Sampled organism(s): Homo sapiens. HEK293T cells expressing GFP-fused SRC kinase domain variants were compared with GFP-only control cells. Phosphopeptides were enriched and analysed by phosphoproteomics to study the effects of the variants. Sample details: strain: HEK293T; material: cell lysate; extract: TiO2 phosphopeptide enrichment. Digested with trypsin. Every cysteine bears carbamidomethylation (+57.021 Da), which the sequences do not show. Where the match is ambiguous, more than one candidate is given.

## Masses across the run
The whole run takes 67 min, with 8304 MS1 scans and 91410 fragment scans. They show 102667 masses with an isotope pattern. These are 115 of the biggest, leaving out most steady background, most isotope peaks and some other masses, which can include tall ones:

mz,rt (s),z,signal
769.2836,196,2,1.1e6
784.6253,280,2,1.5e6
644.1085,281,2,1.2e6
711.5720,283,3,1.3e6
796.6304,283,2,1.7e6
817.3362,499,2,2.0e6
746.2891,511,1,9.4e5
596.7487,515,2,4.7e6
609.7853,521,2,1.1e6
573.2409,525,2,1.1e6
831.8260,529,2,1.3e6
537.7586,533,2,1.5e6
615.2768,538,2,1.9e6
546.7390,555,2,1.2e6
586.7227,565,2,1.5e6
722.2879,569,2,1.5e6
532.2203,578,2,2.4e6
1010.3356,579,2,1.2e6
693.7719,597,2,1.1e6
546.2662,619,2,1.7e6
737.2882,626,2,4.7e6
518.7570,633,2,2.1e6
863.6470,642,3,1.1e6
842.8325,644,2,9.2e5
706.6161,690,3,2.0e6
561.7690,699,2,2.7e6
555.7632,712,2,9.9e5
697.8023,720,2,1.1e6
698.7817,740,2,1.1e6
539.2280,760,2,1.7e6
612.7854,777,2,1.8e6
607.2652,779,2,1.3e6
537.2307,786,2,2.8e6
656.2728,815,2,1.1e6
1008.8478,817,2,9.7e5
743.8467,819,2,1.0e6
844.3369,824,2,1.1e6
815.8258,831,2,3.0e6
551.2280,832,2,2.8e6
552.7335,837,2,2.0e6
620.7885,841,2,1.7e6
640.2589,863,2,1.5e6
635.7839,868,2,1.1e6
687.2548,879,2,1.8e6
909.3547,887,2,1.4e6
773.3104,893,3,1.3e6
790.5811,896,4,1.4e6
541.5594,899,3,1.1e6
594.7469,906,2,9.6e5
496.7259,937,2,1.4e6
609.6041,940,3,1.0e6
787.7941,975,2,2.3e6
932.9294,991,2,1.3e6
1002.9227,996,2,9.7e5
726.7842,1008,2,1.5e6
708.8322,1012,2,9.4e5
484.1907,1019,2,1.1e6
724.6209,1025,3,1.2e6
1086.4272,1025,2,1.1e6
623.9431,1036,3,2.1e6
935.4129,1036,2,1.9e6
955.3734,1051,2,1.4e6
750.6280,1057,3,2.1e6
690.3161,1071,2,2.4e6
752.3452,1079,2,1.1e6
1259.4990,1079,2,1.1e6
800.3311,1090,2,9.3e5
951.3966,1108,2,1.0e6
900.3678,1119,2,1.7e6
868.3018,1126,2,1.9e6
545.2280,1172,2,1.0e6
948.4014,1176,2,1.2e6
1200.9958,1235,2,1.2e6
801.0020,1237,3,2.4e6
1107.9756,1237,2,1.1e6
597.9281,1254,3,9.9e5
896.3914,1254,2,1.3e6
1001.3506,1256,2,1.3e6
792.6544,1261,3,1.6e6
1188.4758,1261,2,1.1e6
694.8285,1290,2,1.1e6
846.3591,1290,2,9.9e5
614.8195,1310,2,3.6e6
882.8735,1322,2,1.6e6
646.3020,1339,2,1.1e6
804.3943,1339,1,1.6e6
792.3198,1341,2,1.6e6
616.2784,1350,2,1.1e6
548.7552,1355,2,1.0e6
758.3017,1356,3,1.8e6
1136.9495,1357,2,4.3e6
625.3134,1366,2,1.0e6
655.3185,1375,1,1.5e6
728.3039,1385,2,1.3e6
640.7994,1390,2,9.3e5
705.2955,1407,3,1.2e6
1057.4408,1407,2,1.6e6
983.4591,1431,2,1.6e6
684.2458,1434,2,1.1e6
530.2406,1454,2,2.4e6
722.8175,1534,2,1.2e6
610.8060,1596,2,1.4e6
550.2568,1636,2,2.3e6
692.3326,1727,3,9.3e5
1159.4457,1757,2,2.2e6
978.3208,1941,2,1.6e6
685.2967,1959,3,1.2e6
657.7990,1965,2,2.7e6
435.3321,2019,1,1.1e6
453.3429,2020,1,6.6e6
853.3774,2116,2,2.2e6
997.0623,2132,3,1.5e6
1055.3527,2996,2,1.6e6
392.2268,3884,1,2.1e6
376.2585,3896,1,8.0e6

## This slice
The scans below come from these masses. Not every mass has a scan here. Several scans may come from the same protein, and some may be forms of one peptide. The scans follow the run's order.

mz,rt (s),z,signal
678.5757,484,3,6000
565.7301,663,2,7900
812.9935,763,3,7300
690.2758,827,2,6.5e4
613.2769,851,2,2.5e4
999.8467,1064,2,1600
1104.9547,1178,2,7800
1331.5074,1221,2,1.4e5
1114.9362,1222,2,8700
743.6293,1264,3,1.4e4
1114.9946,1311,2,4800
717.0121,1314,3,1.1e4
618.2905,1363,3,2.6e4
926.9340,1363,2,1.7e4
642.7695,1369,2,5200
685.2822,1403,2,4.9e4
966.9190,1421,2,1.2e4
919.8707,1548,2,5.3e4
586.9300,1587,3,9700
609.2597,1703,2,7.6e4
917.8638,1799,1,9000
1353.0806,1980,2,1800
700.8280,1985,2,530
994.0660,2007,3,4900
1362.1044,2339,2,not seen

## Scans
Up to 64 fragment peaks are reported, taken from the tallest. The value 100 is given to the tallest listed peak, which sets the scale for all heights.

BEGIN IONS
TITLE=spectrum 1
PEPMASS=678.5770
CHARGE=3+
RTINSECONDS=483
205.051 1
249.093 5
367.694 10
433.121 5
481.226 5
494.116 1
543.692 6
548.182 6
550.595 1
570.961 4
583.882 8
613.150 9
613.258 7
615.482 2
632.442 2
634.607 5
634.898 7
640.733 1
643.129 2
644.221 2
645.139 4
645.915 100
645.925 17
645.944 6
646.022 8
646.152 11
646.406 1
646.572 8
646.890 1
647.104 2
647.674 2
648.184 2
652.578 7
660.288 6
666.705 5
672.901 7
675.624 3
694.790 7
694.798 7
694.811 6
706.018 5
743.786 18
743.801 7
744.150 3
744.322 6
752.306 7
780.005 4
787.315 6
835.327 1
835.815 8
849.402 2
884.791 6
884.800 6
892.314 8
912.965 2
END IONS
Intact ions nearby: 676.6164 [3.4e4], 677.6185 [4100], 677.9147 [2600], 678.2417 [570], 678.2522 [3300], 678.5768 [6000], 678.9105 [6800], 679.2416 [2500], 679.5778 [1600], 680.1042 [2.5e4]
Interpretation: HQS(+79.97)DPS(+79.97)EDEDERSSQK
Conf.: fair
Runners-up: none found
Identified fragments:
367.694: y6++
849.402: y7
743.786: y12++
884.800: y14++
433.121: b3
694.798: y12-H3PO4++
752.306: y13-H3PO4++
835.815: y14-H3PO4++
645.915: precursor-H3PO4+++
672.901: precursor-NH3+++

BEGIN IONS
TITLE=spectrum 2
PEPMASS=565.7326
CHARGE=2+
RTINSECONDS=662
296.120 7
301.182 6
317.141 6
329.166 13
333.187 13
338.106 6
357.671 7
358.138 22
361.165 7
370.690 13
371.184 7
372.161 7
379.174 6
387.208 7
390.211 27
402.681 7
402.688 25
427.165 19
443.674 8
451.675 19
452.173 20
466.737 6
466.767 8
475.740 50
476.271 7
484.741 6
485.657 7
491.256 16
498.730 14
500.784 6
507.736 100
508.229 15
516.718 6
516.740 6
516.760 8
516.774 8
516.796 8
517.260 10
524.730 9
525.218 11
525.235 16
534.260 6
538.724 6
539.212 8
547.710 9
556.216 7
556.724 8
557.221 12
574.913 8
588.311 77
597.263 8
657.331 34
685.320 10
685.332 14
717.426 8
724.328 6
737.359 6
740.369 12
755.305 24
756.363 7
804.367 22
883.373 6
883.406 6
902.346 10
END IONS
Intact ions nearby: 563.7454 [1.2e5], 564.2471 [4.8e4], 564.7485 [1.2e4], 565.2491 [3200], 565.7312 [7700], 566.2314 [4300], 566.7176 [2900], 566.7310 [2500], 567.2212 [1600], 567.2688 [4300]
Interpretation: EVM(+15.99)S(+79.97)PTGSAR
Conf.: firm
Runners-up: none found
Identified fragments:
333.187: y3
390.211: y4
491.256: y5
588.311: y6
755.305: y7
902.346: y8
451.675: y8++
657.331: y7-H3PO4
329.166: y7-H3PO4++
804.367: y8-H3PO4
402.688: y8-H3PO4++
358.138: b3-H2O
516.740: precursor-H3PO4++
556.724: precursor-H2O++
557.221: precursor-NH3++
452.173: y8++ M+1

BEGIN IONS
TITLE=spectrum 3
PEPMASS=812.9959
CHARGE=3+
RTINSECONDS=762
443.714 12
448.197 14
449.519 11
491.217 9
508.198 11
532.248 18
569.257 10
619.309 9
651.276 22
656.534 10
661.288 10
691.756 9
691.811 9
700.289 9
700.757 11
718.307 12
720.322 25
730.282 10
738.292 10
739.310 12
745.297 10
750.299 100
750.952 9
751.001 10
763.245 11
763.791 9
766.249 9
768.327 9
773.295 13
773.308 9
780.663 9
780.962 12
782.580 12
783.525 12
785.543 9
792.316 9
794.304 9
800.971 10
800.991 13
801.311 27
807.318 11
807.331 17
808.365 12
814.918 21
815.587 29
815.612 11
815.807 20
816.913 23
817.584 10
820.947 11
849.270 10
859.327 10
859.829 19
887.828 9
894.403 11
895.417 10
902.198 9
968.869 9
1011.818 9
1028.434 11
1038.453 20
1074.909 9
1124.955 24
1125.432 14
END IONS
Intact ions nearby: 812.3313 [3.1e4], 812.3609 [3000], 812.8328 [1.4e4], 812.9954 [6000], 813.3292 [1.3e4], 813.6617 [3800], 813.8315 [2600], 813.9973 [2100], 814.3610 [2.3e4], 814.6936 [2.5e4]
Interpretation: STPES(+79.97)GDSDKESVGSSSTSNEGGR
Conf.: speculative
Runners-up: STPESGDSDKES(+79.97)VGSSSTSNEGGR [speculative]; STPESGDS(+79.97)DKESVGSSSTSNEGGR [speculative]; ST(+79.97)PESGDSDKESVGSSSTSNEGGR [speculative]
Identified fragments, taking the likeliest candidate:
532.248: y5
720.322: y7
894.403: y9
491.217: y10++
1038.453: y11
569.257: y12++
1124.955: y22++
750.299: y22+++
815.807: b16++
859.327: b17++
1074.909: b21++
651.276: b13-H3PO4++
691.756: b13-NH3++
763.791: b15-NH3++
807.318: precursor-NH3+++
859.829: b17++ M+1

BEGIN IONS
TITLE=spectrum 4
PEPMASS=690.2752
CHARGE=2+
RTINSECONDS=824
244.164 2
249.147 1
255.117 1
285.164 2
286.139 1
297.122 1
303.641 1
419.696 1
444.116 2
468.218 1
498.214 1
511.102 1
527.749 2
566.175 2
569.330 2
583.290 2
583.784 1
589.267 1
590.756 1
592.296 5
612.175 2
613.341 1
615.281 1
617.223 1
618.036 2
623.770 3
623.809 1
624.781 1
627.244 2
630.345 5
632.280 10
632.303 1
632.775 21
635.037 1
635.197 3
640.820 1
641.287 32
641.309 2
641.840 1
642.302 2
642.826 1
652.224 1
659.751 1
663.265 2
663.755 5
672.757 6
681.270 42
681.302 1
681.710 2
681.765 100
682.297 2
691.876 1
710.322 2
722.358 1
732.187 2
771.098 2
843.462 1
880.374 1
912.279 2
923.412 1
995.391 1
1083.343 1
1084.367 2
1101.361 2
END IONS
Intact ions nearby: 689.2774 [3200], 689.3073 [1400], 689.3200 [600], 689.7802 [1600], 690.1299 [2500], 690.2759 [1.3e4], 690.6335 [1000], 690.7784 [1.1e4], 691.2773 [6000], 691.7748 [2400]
Interpretation: QRS(+79.97)MS(+79.97)PTSTPK
Conf.: good
Runners-up: none found
Identified fragments:
244.164: y2
630.345: y6
285.164: b2
617.223: b10++
566.175: b4-NH3
652.224: b5-H3PO4
732.187: b5-H2O
641.287: precursor-H3PO4++
681.270: precursor-H2O++
681.765: precursor-NH3++
286.139: int PTS

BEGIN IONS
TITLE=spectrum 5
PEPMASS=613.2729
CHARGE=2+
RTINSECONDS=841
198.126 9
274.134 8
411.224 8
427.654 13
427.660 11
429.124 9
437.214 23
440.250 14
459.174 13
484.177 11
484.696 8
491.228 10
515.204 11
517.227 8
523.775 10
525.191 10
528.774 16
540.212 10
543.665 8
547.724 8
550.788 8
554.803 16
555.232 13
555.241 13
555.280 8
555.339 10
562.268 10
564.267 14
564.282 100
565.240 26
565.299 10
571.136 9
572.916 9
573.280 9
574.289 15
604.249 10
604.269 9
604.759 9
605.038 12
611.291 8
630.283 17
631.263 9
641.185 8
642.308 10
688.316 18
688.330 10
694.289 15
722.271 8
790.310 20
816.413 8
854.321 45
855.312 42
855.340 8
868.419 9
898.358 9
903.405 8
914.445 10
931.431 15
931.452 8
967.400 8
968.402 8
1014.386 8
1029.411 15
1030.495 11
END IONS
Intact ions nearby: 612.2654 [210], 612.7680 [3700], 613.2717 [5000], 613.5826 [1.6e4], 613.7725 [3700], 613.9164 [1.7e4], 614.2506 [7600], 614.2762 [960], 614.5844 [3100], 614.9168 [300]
Interpretation: PVDKS(+79.97)DDELK
Conf.: firm
Runners-up: none found
Identified fragments:
1029.411: y8
515.204: y8++
440.250: b4
722.271: b6
540.212: b9++
688.316: y6-H3PO4
816.413: y7-H3PO4
931.431: y8-H3PO4
1030.495: y9-H3PO4
491.228: b9-H3PO4++
564.282: precursor-H3PO4++
604.269: precursor-H2O++
604.759: precursor-NH3++

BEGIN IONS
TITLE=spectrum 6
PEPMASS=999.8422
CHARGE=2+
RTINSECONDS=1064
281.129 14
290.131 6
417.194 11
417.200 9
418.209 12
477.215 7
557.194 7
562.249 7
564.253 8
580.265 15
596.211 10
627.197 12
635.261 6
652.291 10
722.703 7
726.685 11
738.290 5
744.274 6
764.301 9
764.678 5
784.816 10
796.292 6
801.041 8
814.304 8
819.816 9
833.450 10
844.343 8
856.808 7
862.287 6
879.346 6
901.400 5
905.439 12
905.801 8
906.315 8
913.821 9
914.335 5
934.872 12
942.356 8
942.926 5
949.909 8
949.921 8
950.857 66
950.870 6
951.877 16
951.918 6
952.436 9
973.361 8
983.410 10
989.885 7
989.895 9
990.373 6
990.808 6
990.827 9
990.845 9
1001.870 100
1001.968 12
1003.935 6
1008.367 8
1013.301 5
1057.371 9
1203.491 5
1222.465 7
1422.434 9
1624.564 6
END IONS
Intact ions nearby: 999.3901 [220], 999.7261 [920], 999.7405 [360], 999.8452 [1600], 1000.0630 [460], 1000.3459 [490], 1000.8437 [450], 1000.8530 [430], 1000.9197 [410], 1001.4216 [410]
Interpretation: TSEVYS(+79.97)DDEEEEEDDK
Conf.: firm
Runners-up: none found
Identified fragments:
635.261: y5
764.301: y6
905.801: y14++
417.200: b4
580.265: b5
862.287: b7
856.808: y14-H3PO4++
562.249: b5-H2O
879.346: b8-H3PO4
1008.367: b9-H3PO4
290.131: a3
950.857: precursor-H3PO4++
990.845: precursor-H2O++

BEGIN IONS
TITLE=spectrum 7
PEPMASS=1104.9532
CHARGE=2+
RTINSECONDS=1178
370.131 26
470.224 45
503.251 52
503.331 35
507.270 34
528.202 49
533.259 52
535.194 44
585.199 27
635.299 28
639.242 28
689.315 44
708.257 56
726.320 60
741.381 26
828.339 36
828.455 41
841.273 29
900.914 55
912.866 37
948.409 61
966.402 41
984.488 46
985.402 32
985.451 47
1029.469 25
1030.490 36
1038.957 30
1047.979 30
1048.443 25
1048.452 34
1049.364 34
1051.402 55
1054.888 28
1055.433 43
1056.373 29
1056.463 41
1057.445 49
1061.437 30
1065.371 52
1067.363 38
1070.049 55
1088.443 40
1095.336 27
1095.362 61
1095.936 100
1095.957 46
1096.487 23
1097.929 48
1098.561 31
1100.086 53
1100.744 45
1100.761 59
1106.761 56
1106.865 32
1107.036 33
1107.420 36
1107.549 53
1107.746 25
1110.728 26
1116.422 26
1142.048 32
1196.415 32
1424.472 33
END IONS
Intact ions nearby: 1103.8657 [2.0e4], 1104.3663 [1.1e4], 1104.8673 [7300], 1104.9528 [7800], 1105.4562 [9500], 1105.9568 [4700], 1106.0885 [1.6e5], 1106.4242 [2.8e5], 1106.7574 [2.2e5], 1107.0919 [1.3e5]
Interpretation: QSDGQTGS(+79.97)PQNSNSSFSSSVK
Conf.: tentative
Runners-up: QSDGQT(+79.97)GSPQNSNSSFSSSVK [speculative]; QS(+79.97)DGQTGSPQNSNSSFSSSVK [speculative]
Identified fragments, taking the likeliest candidate:
507.270: y5
741.381: y7
1029.469: y10
841.273: b8
948.409: y19-H3PO4++
370.131: b4-H2O
1049.364: b10-NH3
1095.957: precursor-H2O++

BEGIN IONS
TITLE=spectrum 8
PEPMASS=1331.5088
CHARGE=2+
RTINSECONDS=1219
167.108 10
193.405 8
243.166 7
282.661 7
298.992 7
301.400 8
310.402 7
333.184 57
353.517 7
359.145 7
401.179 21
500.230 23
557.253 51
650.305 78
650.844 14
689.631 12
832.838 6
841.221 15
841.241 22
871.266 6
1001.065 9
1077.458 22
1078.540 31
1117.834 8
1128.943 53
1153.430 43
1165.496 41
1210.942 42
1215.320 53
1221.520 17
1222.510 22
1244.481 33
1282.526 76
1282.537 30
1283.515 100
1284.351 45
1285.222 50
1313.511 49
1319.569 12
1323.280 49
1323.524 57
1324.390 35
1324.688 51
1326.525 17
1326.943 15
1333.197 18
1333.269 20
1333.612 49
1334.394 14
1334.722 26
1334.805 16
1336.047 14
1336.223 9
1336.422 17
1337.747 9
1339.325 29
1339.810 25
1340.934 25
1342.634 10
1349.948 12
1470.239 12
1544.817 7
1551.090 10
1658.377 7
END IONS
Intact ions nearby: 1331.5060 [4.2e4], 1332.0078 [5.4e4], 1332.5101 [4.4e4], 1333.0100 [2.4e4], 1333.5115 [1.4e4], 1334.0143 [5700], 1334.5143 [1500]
Interpretation: LQEEGGGSDEEET(+79.97)GSPSEDGMQSAR
Conf.: tentative
Runners-up: LQEEGGGSDEEETGS(+79.97)PSEDGMQSAR [speculative]; LQEEGGGS(+79.97)DEEETGSPSEDGMQSAR [speculative]
Identified fragments, taking the likeliest candidate:
333.184: y3
1077.458: y10
1221.520: y12
1210.942: y23++
500.230: b4
557.253: b5
1282.526: precursor-H3PO4++

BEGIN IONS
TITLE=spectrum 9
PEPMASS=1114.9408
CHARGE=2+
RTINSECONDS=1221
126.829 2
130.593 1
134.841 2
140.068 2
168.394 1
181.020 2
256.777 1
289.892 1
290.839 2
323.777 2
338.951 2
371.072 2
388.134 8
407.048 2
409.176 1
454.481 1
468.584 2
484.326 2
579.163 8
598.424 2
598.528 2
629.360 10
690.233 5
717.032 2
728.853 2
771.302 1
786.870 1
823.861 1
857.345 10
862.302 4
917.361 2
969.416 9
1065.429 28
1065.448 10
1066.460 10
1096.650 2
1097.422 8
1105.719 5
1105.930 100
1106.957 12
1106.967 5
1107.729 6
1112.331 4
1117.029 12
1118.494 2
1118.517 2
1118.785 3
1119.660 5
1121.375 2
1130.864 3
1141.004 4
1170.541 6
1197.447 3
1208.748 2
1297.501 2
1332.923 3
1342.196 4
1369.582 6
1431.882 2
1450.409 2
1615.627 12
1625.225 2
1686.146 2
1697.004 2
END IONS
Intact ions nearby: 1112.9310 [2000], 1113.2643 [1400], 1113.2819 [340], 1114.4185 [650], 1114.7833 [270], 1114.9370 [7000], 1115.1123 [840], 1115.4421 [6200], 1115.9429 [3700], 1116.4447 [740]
Interpretation: EEEEPMDTSS(+79.97)VTHTEHYK
Conf.: speculative
Runners-up: EEEEPMDTSSVTHT(+79.97)EHYK [speculative]; EEEEPMDTSSVT(+79.97)HTEHYK [speculative]; EEEEPMDTS(+79.97)SVTHTEHYK [speculative]
Identified fragments, taking the likeliest candidate:
1369.582: y11
1615.627: y13
388.134: b3
1170.541: y10-H3PO4
1105.930: precursor-H2O++

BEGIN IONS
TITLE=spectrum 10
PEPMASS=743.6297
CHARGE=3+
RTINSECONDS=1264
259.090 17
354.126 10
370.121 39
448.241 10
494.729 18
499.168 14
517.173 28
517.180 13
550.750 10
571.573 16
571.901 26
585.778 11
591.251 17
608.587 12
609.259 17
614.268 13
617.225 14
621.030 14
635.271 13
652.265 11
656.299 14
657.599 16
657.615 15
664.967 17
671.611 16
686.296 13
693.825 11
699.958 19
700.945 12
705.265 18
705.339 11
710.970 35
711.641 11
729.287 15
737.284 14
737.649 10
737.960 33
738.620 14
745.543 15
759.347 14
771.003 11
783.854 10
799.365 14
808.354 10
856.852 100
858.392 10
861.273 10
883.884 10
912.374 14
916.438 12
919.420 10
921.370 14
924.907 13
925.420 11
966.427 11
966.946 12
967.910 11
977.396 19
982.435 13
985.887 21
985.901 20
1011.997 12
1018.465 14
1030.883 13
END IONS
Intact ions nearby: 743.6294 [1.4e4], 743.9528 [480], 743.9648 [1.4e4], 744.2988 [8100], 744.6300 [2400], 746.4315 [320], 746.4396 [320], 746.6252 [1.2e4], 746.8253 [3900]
Interpretation: EEEEPMDTSS(+79.97)VTHTEHYK
Conf.: speculative
Runners-up: EEEEPMDTSSVTHT(+79.97)EHYK [speculative]; EEEEPMDTSSVTHTEHY(+79.97)K [speculative]; EEEEPMDTSSVT(+79.97)HTEHYK [speculative]
Identified fragments, taking the likeliest candidate:
591.251: y9++
856.852: y14++
921.370: y15++
985.901: y16++
657.599: y16+++
259.090: b2
517.180: b4
585.778: y10-H3PO4++
693.825: y12-H3PO4++
759.347: y13-H3PO4++
912.374: y15-H2O++
977.396: y16-NH3++
370.121: b3-H2O
499.168: b4-H2O
710.970: precursor-H3PO4+++
737.960: precursor-NH3+++

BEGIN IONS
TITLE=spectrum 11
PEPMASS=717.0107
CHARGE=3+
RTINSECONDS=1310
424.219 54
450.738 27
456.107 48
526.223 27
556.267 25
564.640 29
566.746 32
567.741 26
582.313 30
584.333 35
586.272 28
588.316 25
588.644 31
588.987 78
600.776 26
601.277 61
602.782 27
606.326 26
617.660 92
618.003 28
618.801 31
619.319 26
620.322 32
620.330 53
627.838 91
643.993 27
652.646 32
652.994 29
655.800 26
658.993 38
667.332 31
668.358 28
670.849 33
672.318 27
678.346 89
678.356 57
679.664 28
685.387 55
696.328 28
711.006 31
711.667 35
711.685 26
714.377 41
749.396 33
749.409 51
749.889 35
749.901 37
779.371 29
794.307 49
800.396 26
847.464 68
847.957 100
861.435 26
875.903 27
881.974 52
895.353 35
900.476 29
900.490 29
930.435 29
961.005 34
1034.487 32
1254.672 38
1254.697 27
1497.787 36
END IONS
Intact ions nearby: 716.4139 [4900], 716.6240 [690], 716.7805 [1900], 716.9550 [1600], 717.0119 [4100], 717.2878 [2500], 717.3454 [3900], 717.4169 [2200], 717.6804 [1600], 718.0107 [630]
Interpretation: NSSS(+79.97)PVAATPASVNTTPDKPK
Conf.: fair
Runners-up: NS(+79.97)SSPVAATPASVNTTPDKPK [speculative]
Identified fragments, taking the likeliest candidate:
584.333: y5
685.387: y6
900.476: y8
450.738: y8++
1254.672: y12
627.838: y12++
678.356: y13++
1497.787: y15
749.396: y15++
847.464: y17++
456.107: b4
794.307: b8
895.353: b9
668.358: y6-NH3
619.319: y12-NH3++
881.974: y18-H3PO4++
696.328: b8-H3PO4
711.006: precursor-H2O+++
749.901: y15++ M+1

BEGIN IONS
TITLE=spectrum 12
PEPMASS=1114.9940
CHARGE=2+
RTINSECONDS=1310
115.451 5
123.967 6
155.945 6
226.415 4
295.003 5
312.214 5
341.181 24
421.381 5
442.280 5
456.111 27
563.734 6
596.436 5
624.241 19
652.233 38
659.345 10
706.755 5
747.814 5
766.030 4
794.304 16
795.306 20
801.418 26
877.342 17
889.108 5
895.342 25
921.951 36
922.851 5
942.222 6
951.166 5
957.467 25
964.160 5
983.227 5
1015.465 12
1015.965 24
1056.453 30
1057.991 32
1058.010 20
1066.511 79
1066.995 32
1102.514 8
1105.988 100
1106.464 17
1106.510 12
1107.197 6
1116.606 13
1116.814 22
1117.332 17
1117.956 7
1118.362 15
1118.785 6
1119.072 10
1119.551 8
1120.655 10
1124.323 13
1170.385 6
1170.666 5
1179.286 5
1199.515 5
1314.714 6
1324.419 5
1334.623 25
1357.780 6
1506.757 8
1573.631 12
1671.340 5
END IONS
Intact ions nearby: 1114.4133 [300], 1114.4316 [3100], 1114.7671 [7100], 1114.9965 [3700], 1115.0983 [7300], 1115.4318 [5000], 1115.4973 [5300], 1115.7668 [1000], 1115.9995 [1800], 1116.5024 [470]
Interpretation: NSSS(+79.97)PVAATPASVNTT(+79.97)PDKPK
Conf.: tentative
Runners-up: NSSS(+79.97)PVAATPASVNT(+79.97)TPDKPK [speculative]; NSSS(+79.97)PVAATPAS(+79.97)VNTTPDKPK [speculative]; NS(+79.97)SSPVAATPASVNTT(+79.97)PDKPK [speculative]
Identified fragments, taking the likeliest candidate:
1334.623: y12
1057.991: y20++
456.111: b4
652.233: b6
794.304: b8
895.342: b9
921.951: y18-H3PO4++
877.342: b9-H2O
624.241: a6
1105.988: precursor-H2O++
1106.464: precursor-NH3++
341.181: int PDK

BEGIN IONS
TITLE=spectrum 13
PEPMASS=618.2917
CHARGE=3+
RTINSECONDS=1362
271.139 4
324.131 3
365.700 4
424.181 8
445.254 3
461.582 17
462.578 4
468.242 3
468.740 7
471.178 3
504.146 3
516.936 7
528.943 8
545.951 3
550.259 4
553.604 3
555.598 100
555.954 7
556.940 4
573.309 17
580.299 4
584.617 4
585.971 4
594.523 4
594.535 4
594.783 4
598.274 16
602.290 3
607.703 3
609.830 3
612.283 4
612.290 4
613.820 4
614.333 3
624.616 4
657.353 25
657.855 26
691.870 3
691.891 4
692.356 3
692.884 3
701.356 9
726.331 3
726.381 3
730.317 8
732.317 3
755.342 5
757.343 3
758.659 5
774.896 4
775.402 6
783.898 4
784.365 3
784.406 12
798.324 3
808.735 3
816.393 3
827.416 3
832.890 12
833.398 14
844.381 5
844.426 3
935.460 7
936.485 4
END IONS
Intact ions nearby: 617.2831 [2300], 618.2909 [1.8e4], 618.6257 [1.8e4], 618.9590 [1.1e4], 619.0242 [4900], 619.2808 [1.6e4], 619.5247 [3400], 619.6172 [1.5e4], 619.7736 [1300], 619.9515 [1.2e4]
Interpretation: TSPSS(+79.97)PAPLPHQEATPR
Conf.: good
Runners-up: TSPS(+79.97)SPAPLPHQEATPR [speculative]
Identified fragments, taking the likeliest candidate:
573.309: y5
701.356: y6
935.460: y8
468.242: y8++
657.353: y12++
784.365: y14++
832.890: y15++
555.598: y15+++
691.870: y13-H3PO4++
783.898: y15-H3PO4++
827.416: y16-H3PO4++
732.317: b14-NH3++
612.290: precursor-H2O+++
657.855: y12++ M+1
833.398: y15++ M+1

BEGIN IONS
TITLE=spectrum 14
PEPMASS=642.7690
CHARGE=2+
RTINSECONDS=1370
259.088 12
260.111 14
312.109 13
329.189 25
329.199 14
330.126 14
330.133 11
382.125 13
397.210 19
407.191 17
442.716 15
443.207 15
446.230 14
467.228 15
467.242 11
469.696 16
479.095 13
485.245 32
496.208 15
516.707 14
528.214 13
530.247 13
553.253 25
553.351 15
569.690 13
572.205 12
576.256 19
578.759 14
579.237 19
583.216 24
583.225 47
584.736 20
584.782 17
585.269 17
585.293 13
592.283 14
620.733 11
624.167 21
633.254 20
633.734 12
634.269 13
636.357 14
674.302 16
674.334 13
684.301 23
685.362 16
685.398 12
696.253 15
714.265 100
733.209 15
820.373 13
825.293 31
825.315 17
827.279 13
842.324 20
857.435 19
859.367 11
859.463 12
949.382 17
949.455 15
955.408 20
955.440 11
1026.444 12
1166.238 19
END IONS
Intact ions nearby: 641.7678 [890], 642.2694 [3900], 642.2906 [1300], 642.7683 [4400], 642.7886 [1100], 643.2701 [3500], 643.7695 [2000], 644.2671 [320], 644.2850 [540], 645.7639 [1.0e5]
Interpretation: EEALQMSS(+79.97)PGR
Conf.: good
Runners-up: EEALQMS(+79.97)SPGR [speculative]
Identified fragments, taking the likeliest candidate:
329.189: y3
583.225: y5
714.265: y6
842.324: y7
955.408: y8
1026.444: y9
330.133: b3
485.245: y5-H3PO4
696.253: y6-H2O
825.293: y7-NH3
857.435: y8-H3PO4
469.696: y8-NH3++
684.301: b6-H2O

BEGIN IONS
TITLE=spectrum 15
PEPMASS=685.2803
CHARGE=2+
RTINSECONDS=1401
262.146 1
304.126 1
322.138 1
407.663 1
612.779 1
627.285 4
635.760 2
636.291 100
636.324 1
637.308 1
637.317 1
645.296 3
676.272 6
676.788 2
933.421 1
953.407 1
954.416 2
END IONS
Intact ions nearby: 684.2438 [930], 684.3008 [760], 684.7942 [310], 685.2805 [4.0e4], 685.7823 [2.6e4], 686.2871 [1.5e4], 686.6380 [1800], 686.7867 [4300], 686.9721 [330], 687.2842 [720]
Interpretation: SSFFSDRGS(+79.97)GSR
Conf.: tentative
Runners-up: SSFFSDRGSGS(+79.97)R [speculative]; SSFFS(+79.97)DRGSGSR [speculative]
Identified fragments, taking the likeliest candidate:
262.146: y2
407.663: y7++
322.138: b3
304.126: b3-H2O
953.407: b9-H3PO4
636.291: precursor-H3PO4++
676.272: precursor-H2O++

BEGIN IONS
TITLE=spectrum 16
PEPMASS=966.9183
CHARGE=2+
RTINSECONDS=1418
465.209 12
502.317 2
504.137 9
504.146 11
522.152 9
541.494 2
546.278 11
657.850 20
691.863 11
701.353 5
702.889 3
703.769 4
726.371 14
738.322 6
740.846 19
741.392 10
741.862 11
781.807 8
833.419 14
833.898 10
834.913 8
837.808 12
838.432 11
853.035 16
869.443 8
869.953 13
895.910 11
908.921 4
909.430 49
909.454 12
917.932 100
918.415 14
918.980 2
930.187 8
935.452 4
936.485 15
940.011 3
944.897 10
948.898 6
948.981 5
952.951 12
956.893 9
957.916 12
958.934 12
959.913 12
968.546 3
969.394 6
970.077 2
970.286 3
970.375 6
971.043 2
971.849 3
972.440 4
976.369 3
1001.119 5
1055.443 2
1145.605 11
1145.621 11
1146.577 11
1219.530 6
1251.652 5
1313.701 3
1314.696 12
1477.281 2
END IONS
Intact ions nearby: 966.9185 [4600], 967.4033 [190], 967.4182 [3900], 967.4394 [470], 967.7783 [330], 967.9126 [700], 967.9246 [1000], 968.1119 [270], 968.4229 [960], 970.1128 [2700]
Interpretation: TSPS(+79.97)S(+79.97)PAPLPHQEATPR
Conf.: tentative
Runners-up: TS(+79.97)PSS(+79.97)PAPLPHQEATPR [speculative]; T(+79.97)SPSS(+79.97)PAPLPHQEATPR [speculative]
Identified fragments, taking the likeliest candidate:
701.353: y6
838.432: y7
935.452: y8
1145.605: y10
1313.701: y12
740.846: y13++
691.863: y13-H3PO4++
522.152: b5-H3PO4
917.932: precursor-H3PO4++
957.916: precursor-H2O++

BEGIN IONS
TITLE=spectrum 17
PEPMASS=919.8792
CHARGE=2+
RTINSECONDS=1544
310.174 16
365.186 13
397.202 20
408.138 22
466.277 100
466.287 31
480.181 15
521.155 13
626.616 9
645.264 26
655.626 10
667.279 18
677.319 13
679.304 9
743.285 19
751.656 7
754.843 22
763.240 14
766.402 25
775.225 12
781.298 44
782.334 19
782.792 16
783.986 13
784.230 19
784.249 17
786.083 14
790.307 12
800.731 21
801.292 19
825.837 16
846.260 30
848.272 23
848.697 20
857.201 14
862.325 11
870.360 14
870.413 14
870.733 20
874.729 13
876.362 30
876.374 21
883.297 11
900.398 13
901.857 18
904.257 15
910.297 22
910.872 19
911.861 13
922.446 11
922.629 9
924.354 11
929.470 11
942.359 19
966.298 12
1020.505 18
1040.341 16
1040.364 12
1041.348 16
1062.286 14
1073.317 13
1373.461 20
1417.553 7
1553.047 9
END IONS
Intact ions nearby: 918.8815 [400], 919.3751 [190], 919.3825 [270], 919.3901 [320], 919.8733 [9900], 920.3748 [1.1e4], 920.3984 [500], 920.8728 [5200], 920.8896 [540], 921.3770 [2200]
Interpretation: STAY(+79.97)EDYYYHPPPR
Conf.: tentative
Runners-up: STAYEDY(+79.97)YYHPPPR [speculative]
Identified fragments, taking the likeliest candidate:
466.277: y4
766.402: y6
929.470: y7
790.307: y11++
825.837: y12++
876.362: y13++
910.297: b7
1373.461: b10
781.298: y11-H2O++
910.872: precursor-H2O++
408.138: int EDY

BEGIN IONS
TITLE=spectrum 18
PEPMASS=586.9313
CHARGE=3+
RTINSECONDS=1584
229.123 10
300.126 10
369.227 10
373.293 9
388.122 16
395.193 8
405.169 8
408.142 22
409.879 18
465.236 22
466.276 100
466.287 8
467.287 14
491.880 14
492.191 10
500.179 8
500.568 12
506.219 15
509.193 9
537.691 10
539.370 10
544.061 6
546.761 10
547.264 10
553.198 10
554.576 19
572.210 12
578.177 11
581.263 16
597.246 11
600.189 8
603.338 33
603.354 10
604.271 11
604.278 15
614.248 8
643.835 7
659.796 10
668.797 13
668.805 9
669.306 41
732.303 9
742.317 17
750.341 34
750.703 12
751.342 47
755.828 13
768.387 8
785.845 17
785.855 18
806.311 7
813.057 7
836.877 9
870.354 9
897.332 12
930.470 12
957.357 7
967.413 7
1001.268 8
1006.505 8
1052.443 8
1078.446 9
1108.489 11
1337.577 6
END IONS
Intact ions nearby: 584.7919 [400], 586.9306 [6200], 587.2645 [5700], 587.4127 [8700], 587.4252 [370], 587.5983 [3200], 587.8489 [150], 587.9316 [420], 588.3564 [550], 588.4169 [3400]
Interpretation: STAYEDYYYHPPPR
Conf.: firm
Runners-up: none found
Identified fragments:
369.227: y3
466.276: y4
603.338: y5
465.236: y7++
546.761: y8++
604.278: y9++
668.805: y10++
750.341: y11++
785.855: y12++
659.796: y10-H2O++
405.169: b4-H2O
581.263: precursor-NH3+++
408.142: int YED
547.264: y8++ M+1

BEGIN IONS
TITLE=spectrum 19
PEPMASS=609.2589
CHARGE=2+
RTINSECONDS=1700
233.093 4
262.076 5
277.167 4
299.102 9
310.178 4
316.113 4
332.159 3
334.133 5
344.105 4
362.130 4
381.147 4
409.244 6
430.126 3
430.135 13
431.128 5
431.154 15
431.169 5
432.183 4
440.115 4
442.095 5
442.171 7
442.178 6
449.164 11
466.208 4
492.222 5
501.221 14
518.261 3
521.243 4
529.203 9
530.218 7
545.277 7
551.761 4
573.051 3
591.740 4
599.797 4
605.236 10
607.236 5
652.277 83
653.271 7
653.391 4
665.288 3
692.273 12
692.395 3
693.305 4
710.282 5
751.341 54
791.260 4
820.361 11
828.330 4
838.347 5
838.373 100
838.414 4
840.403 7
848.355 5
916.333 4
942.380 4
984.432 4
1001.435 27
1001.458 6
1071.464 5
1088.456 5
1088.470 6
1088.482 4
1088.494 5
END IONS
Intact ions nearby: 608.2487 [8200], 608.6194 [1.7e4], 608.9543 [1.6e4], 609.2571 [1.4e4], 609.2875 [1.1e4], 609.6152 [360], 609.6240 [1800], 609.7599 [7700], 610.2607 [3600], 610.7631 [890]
Interpretation: ESYSVY(+79.97)VYK
Conf.: firm
Runners-up: none found
Identified fragments:
310.178: y2
409.244: y3
652.277: y4
751.341: y5
838.373: y6
1001.435: y7
501.221: y7++
1088.470: y8
820.361: y6-H2O
492.222: y7-H2O++
362.130: b3-H2O
449.164: b4-H2O
791.260: b6-H2O
430.135: int SVY(+79.97)
442.171: int VY(+79.97)V
529.203: int SVY(+79.97)V
605.236: int VY(+79.97)VY

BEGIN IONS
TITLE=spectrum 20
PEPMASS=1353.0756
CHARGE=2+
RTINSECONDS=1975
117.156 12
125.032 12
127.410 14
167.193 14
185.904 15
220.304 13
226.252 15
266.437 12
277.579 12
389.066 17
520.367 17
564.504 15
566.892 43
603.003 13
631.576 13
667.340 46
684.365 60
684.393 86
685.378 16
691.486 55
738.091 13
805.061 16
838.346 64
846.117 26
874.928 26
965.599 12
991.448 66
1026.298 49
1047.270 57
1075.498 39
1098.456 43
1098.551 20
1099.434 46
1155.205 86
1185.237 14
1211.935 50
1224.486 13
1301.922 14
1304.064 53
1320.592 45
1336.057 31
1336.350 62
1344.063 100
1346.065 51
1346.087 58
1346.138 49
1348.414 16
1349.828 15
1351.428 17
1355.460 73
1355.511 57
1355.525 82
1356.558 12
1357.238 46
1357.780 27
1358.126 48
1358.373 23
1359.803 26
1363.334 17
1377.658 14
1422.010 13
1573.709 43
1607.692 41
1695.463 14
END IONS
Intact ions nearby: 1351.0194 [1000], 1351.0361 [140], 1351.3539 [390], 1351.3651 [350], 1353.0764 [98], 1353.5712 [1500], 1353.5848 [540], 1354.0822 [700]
Interpretation: QSQIQVFEDGADTTSPETPDSSAS(+79.97)K
Conf.: speculative
Runners-up: QSQIQVFEDGADTTSPETPDSS(+79.97)ASK [speculative]; QSQIQVFEDGADTTSPETPDS(+79.97)SASK [speculative]; QSQIQVFEDGADTTS(+79.97)PETPDSSASK [speculative]
Identified fragments, taking the likeliest candidate:
1098.456: y10
684.365: b6
1075.498: b9
1607.692: b15
667.340: b6-NH3
1304.064: precursor-H3PO4++
1344.063: precursor-H2O++

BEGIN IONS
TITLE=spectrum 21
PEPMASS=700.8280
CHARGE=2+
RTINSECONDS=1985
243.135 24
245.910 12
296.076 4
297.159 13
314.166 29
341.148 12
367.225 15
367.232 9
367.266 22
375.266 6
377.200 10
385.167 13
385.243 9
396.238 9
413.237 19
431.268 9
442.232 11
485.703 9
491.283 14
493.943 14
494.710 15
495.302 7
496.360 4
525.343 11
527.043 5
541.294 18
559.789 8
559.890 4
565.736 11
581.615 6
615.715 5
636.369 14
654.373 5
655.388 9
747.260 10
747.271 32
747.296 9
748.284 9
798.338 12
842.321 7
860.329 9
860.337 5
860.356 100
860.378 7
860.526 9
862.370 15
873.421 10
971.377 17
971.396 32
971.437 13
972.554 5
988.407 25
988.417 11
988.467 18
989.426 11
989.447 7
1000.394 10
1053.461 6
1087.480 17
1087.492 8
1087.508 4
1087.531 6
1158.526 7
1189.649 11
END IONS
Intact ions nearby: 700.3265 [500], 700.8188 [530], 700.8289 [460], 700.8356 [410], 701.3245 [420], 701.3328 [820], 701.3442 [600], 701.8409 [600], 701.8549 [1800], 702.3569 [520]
Interpretation: ELAVQIY(+79.97)EEAR
Conf.: firm
Runners-up: none found
Identified fragments:
747.271: y5
860.356: y6
988.417: y7
494.710: y7++
1087.480: y8
1158.526: y9
243.135: b2
314.166: b3
413.237: b4
541.294: b5
654.373: b6
971.396: y7-NH3
485.703: y7-H2O++
636.369: b6-H2O
385.243: a4
989.426: y7 M+1

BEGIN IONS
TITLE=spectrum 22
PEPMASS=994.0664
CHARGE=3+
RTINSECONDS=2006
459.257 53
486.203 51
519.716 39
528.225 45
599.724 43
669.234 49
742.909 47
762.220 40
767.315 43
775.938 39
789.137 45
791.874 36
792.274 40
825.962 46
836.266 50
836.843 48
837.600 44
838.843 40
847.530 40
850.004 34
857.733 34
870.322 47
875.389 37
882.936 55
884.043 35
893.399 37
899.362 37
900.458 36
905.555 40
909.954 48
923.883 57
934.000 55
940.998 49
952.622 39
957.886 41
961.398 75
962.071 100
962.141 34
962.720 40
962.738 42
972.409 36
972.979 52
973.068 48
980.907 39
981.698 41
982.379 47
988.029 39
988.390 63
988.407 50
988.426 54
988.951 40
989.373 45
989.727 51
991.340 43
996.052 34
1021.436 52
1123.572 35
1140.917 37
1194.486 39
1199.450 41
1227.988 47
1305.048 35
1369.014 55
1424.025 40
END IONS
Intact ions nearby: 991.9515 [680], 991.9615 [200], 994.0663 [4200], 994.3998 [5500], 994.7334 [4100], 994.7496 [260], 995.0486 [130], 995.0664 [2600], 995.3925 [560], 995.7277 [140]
Interpretation: no peptide assigned

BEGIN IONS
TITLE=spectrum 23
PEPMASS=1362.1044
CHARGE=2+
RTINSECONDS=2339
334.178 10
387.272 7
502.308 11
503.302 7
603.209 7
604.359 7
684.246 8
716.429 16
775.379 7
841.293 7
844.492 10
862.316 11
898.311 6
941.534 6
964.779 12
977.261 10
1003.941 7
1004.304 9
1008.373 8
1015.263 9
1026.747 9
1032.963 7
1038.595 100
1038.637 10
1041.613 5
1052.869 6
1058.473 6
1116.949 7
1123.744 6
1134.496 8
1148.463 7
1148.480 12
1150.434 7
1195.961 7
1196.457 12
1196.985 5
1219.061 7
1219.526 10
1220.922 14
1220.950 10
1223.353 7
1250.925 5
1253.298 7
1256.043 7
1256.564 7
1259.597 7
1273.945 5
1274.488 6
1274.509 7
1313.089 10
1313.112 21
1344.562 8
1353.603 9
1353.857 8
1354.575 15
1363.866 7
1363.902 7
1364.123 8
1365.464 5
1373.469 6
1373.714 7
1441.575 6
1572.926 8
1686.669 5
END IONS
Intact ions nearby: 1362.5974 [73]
Interpretation: VDENENCSSLGS(+79.97)PSEPPQTLDLVR
Conf.: fair
Runners-up: VDENENCSSLGSPS(+79.97)EPPQTLDLVR [speculative]
Identified fragments, taking the likeliest candidate:
387.272: y3
502.308: y4
716.429: y6
844.492: y7
941.534: y8
1038.595: y9
1148.463: b10
684.246: b6-NH3
1274.488: b12-H3PO4
1313.112: precursor-H3PO4++
1353.603: precursor-NH3++

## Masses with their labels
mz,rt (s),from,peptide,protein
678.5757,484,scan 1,HQS(+79.97)DPS(+79.97)EDEDERSSQK (uncertain),"SGK3, if the peptide is right"
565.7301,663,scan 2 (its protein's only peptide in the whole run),EVM(+15.99)S(+79.97)PTGSAR,MSI1 (rests on one peptide)
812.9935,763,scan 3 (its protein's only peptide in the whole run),STPES(+79.97)GDSDKESVGSSSTSNEGGR (only a guess),"OTUD7B, if the peptide is right (rests on one peptide)"
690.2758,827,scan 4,QRS(+79.97)MS(+79.97)PTSTPK,PCF11
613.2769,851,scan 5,PVDKS(+79.97)DDELK,FASTKD2
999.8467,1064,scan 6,TSEVYS(+79.97)DDEEEEEDDK,RTF1
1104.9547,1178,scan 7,QSDGQTGS(+79.97)PQNSNSSFSSSVK (site uncertain),ASXL2
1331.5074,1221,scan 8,LQEEGGGSDEEET(+79.97)GSPSEDGMQSAR (site uncertain),PWP1
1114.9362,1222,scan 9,EEEEPMDTSS(+79.97)VTHTEHYK (only a guess),"HNRNPR, if the peptide is right"
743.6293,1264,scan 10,EEEEPMDTSS(+79.97)VTHTEHYK (only a guess),"HNRNPR, if the peptide is right"
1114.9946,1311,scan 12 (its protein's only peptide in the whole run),NSSS(+79.97)PVAATPASVNTT(+79.97)PDKPK (only a guess),"HES1, if the peptide is right (rests on one peptide)"
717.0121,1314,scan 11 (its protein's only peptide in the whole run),NSSS(+79.97)PVAATPASVNTTPDKPK (site uncertain),HES1 (rests on one peptide)
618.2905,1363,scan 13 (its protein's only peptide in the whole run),TSPSS(+79.97)PAPLPHQEATPR (site uncertain),SLC4A2 (rests on one peptide)
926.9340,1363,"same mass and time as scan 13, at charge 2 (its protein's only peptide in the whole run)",TSPSS(+79.97)PAPLPHQEATPR (site uncertain),SLC4A2 (rests on one peptide)
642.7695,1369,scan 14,EEALQMSS(+79.97)PGR (site uncertain),ASXL2
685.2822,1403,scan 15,SSFFSDRGS(+79.97)GSR (site uncertain),DDX3X
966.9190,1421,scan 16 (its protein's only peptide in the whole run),TSPS(+79.97)S(+79.97)PAPLPHQEATPR (site uncertain),SLC4A2 (rests on one peptide)
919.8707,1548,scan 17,STAY(+79.97)EDYYYHPPPR (site uncertain),HNRNPR
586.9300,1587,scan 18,STAYEDYYYHPPPR,HNRNPR
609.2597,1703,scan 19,ESYSVY(+79.97)VYK,H2BC5 (or a close relative)
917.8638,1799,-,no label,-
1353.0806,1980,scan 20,QSQIQVFEDGADTTSPETPDSSAS(+79.97)K (only a guess),"DCTN1, if the peptide is right"
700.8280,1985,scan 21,ELAVQIY(+79.97)EEAR,DDX3X (or a close relative)
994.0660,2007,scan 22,no label,-
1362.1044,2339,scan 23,VDENENCSSLGS(+79.97)PSEPPQTLDLVR (uncertain),"RPRD1A, if the peptide is right"

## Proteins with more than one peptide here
- Scans 7 and 14: 2 peptides of Putative Polycomb group protein ASXL2 (ASXL2, Q76L83). These scans cover residues 217-237 and 433-443 of its 1435 residues.
- Scans 15 and 21: 2 peptides of ATP-dependent RNA helicase DDX3X (DDX3X, O00571). These scans cover residues 82-93 and 277-287 of its 662 residues. 1 of the peptides could also come from a close relative.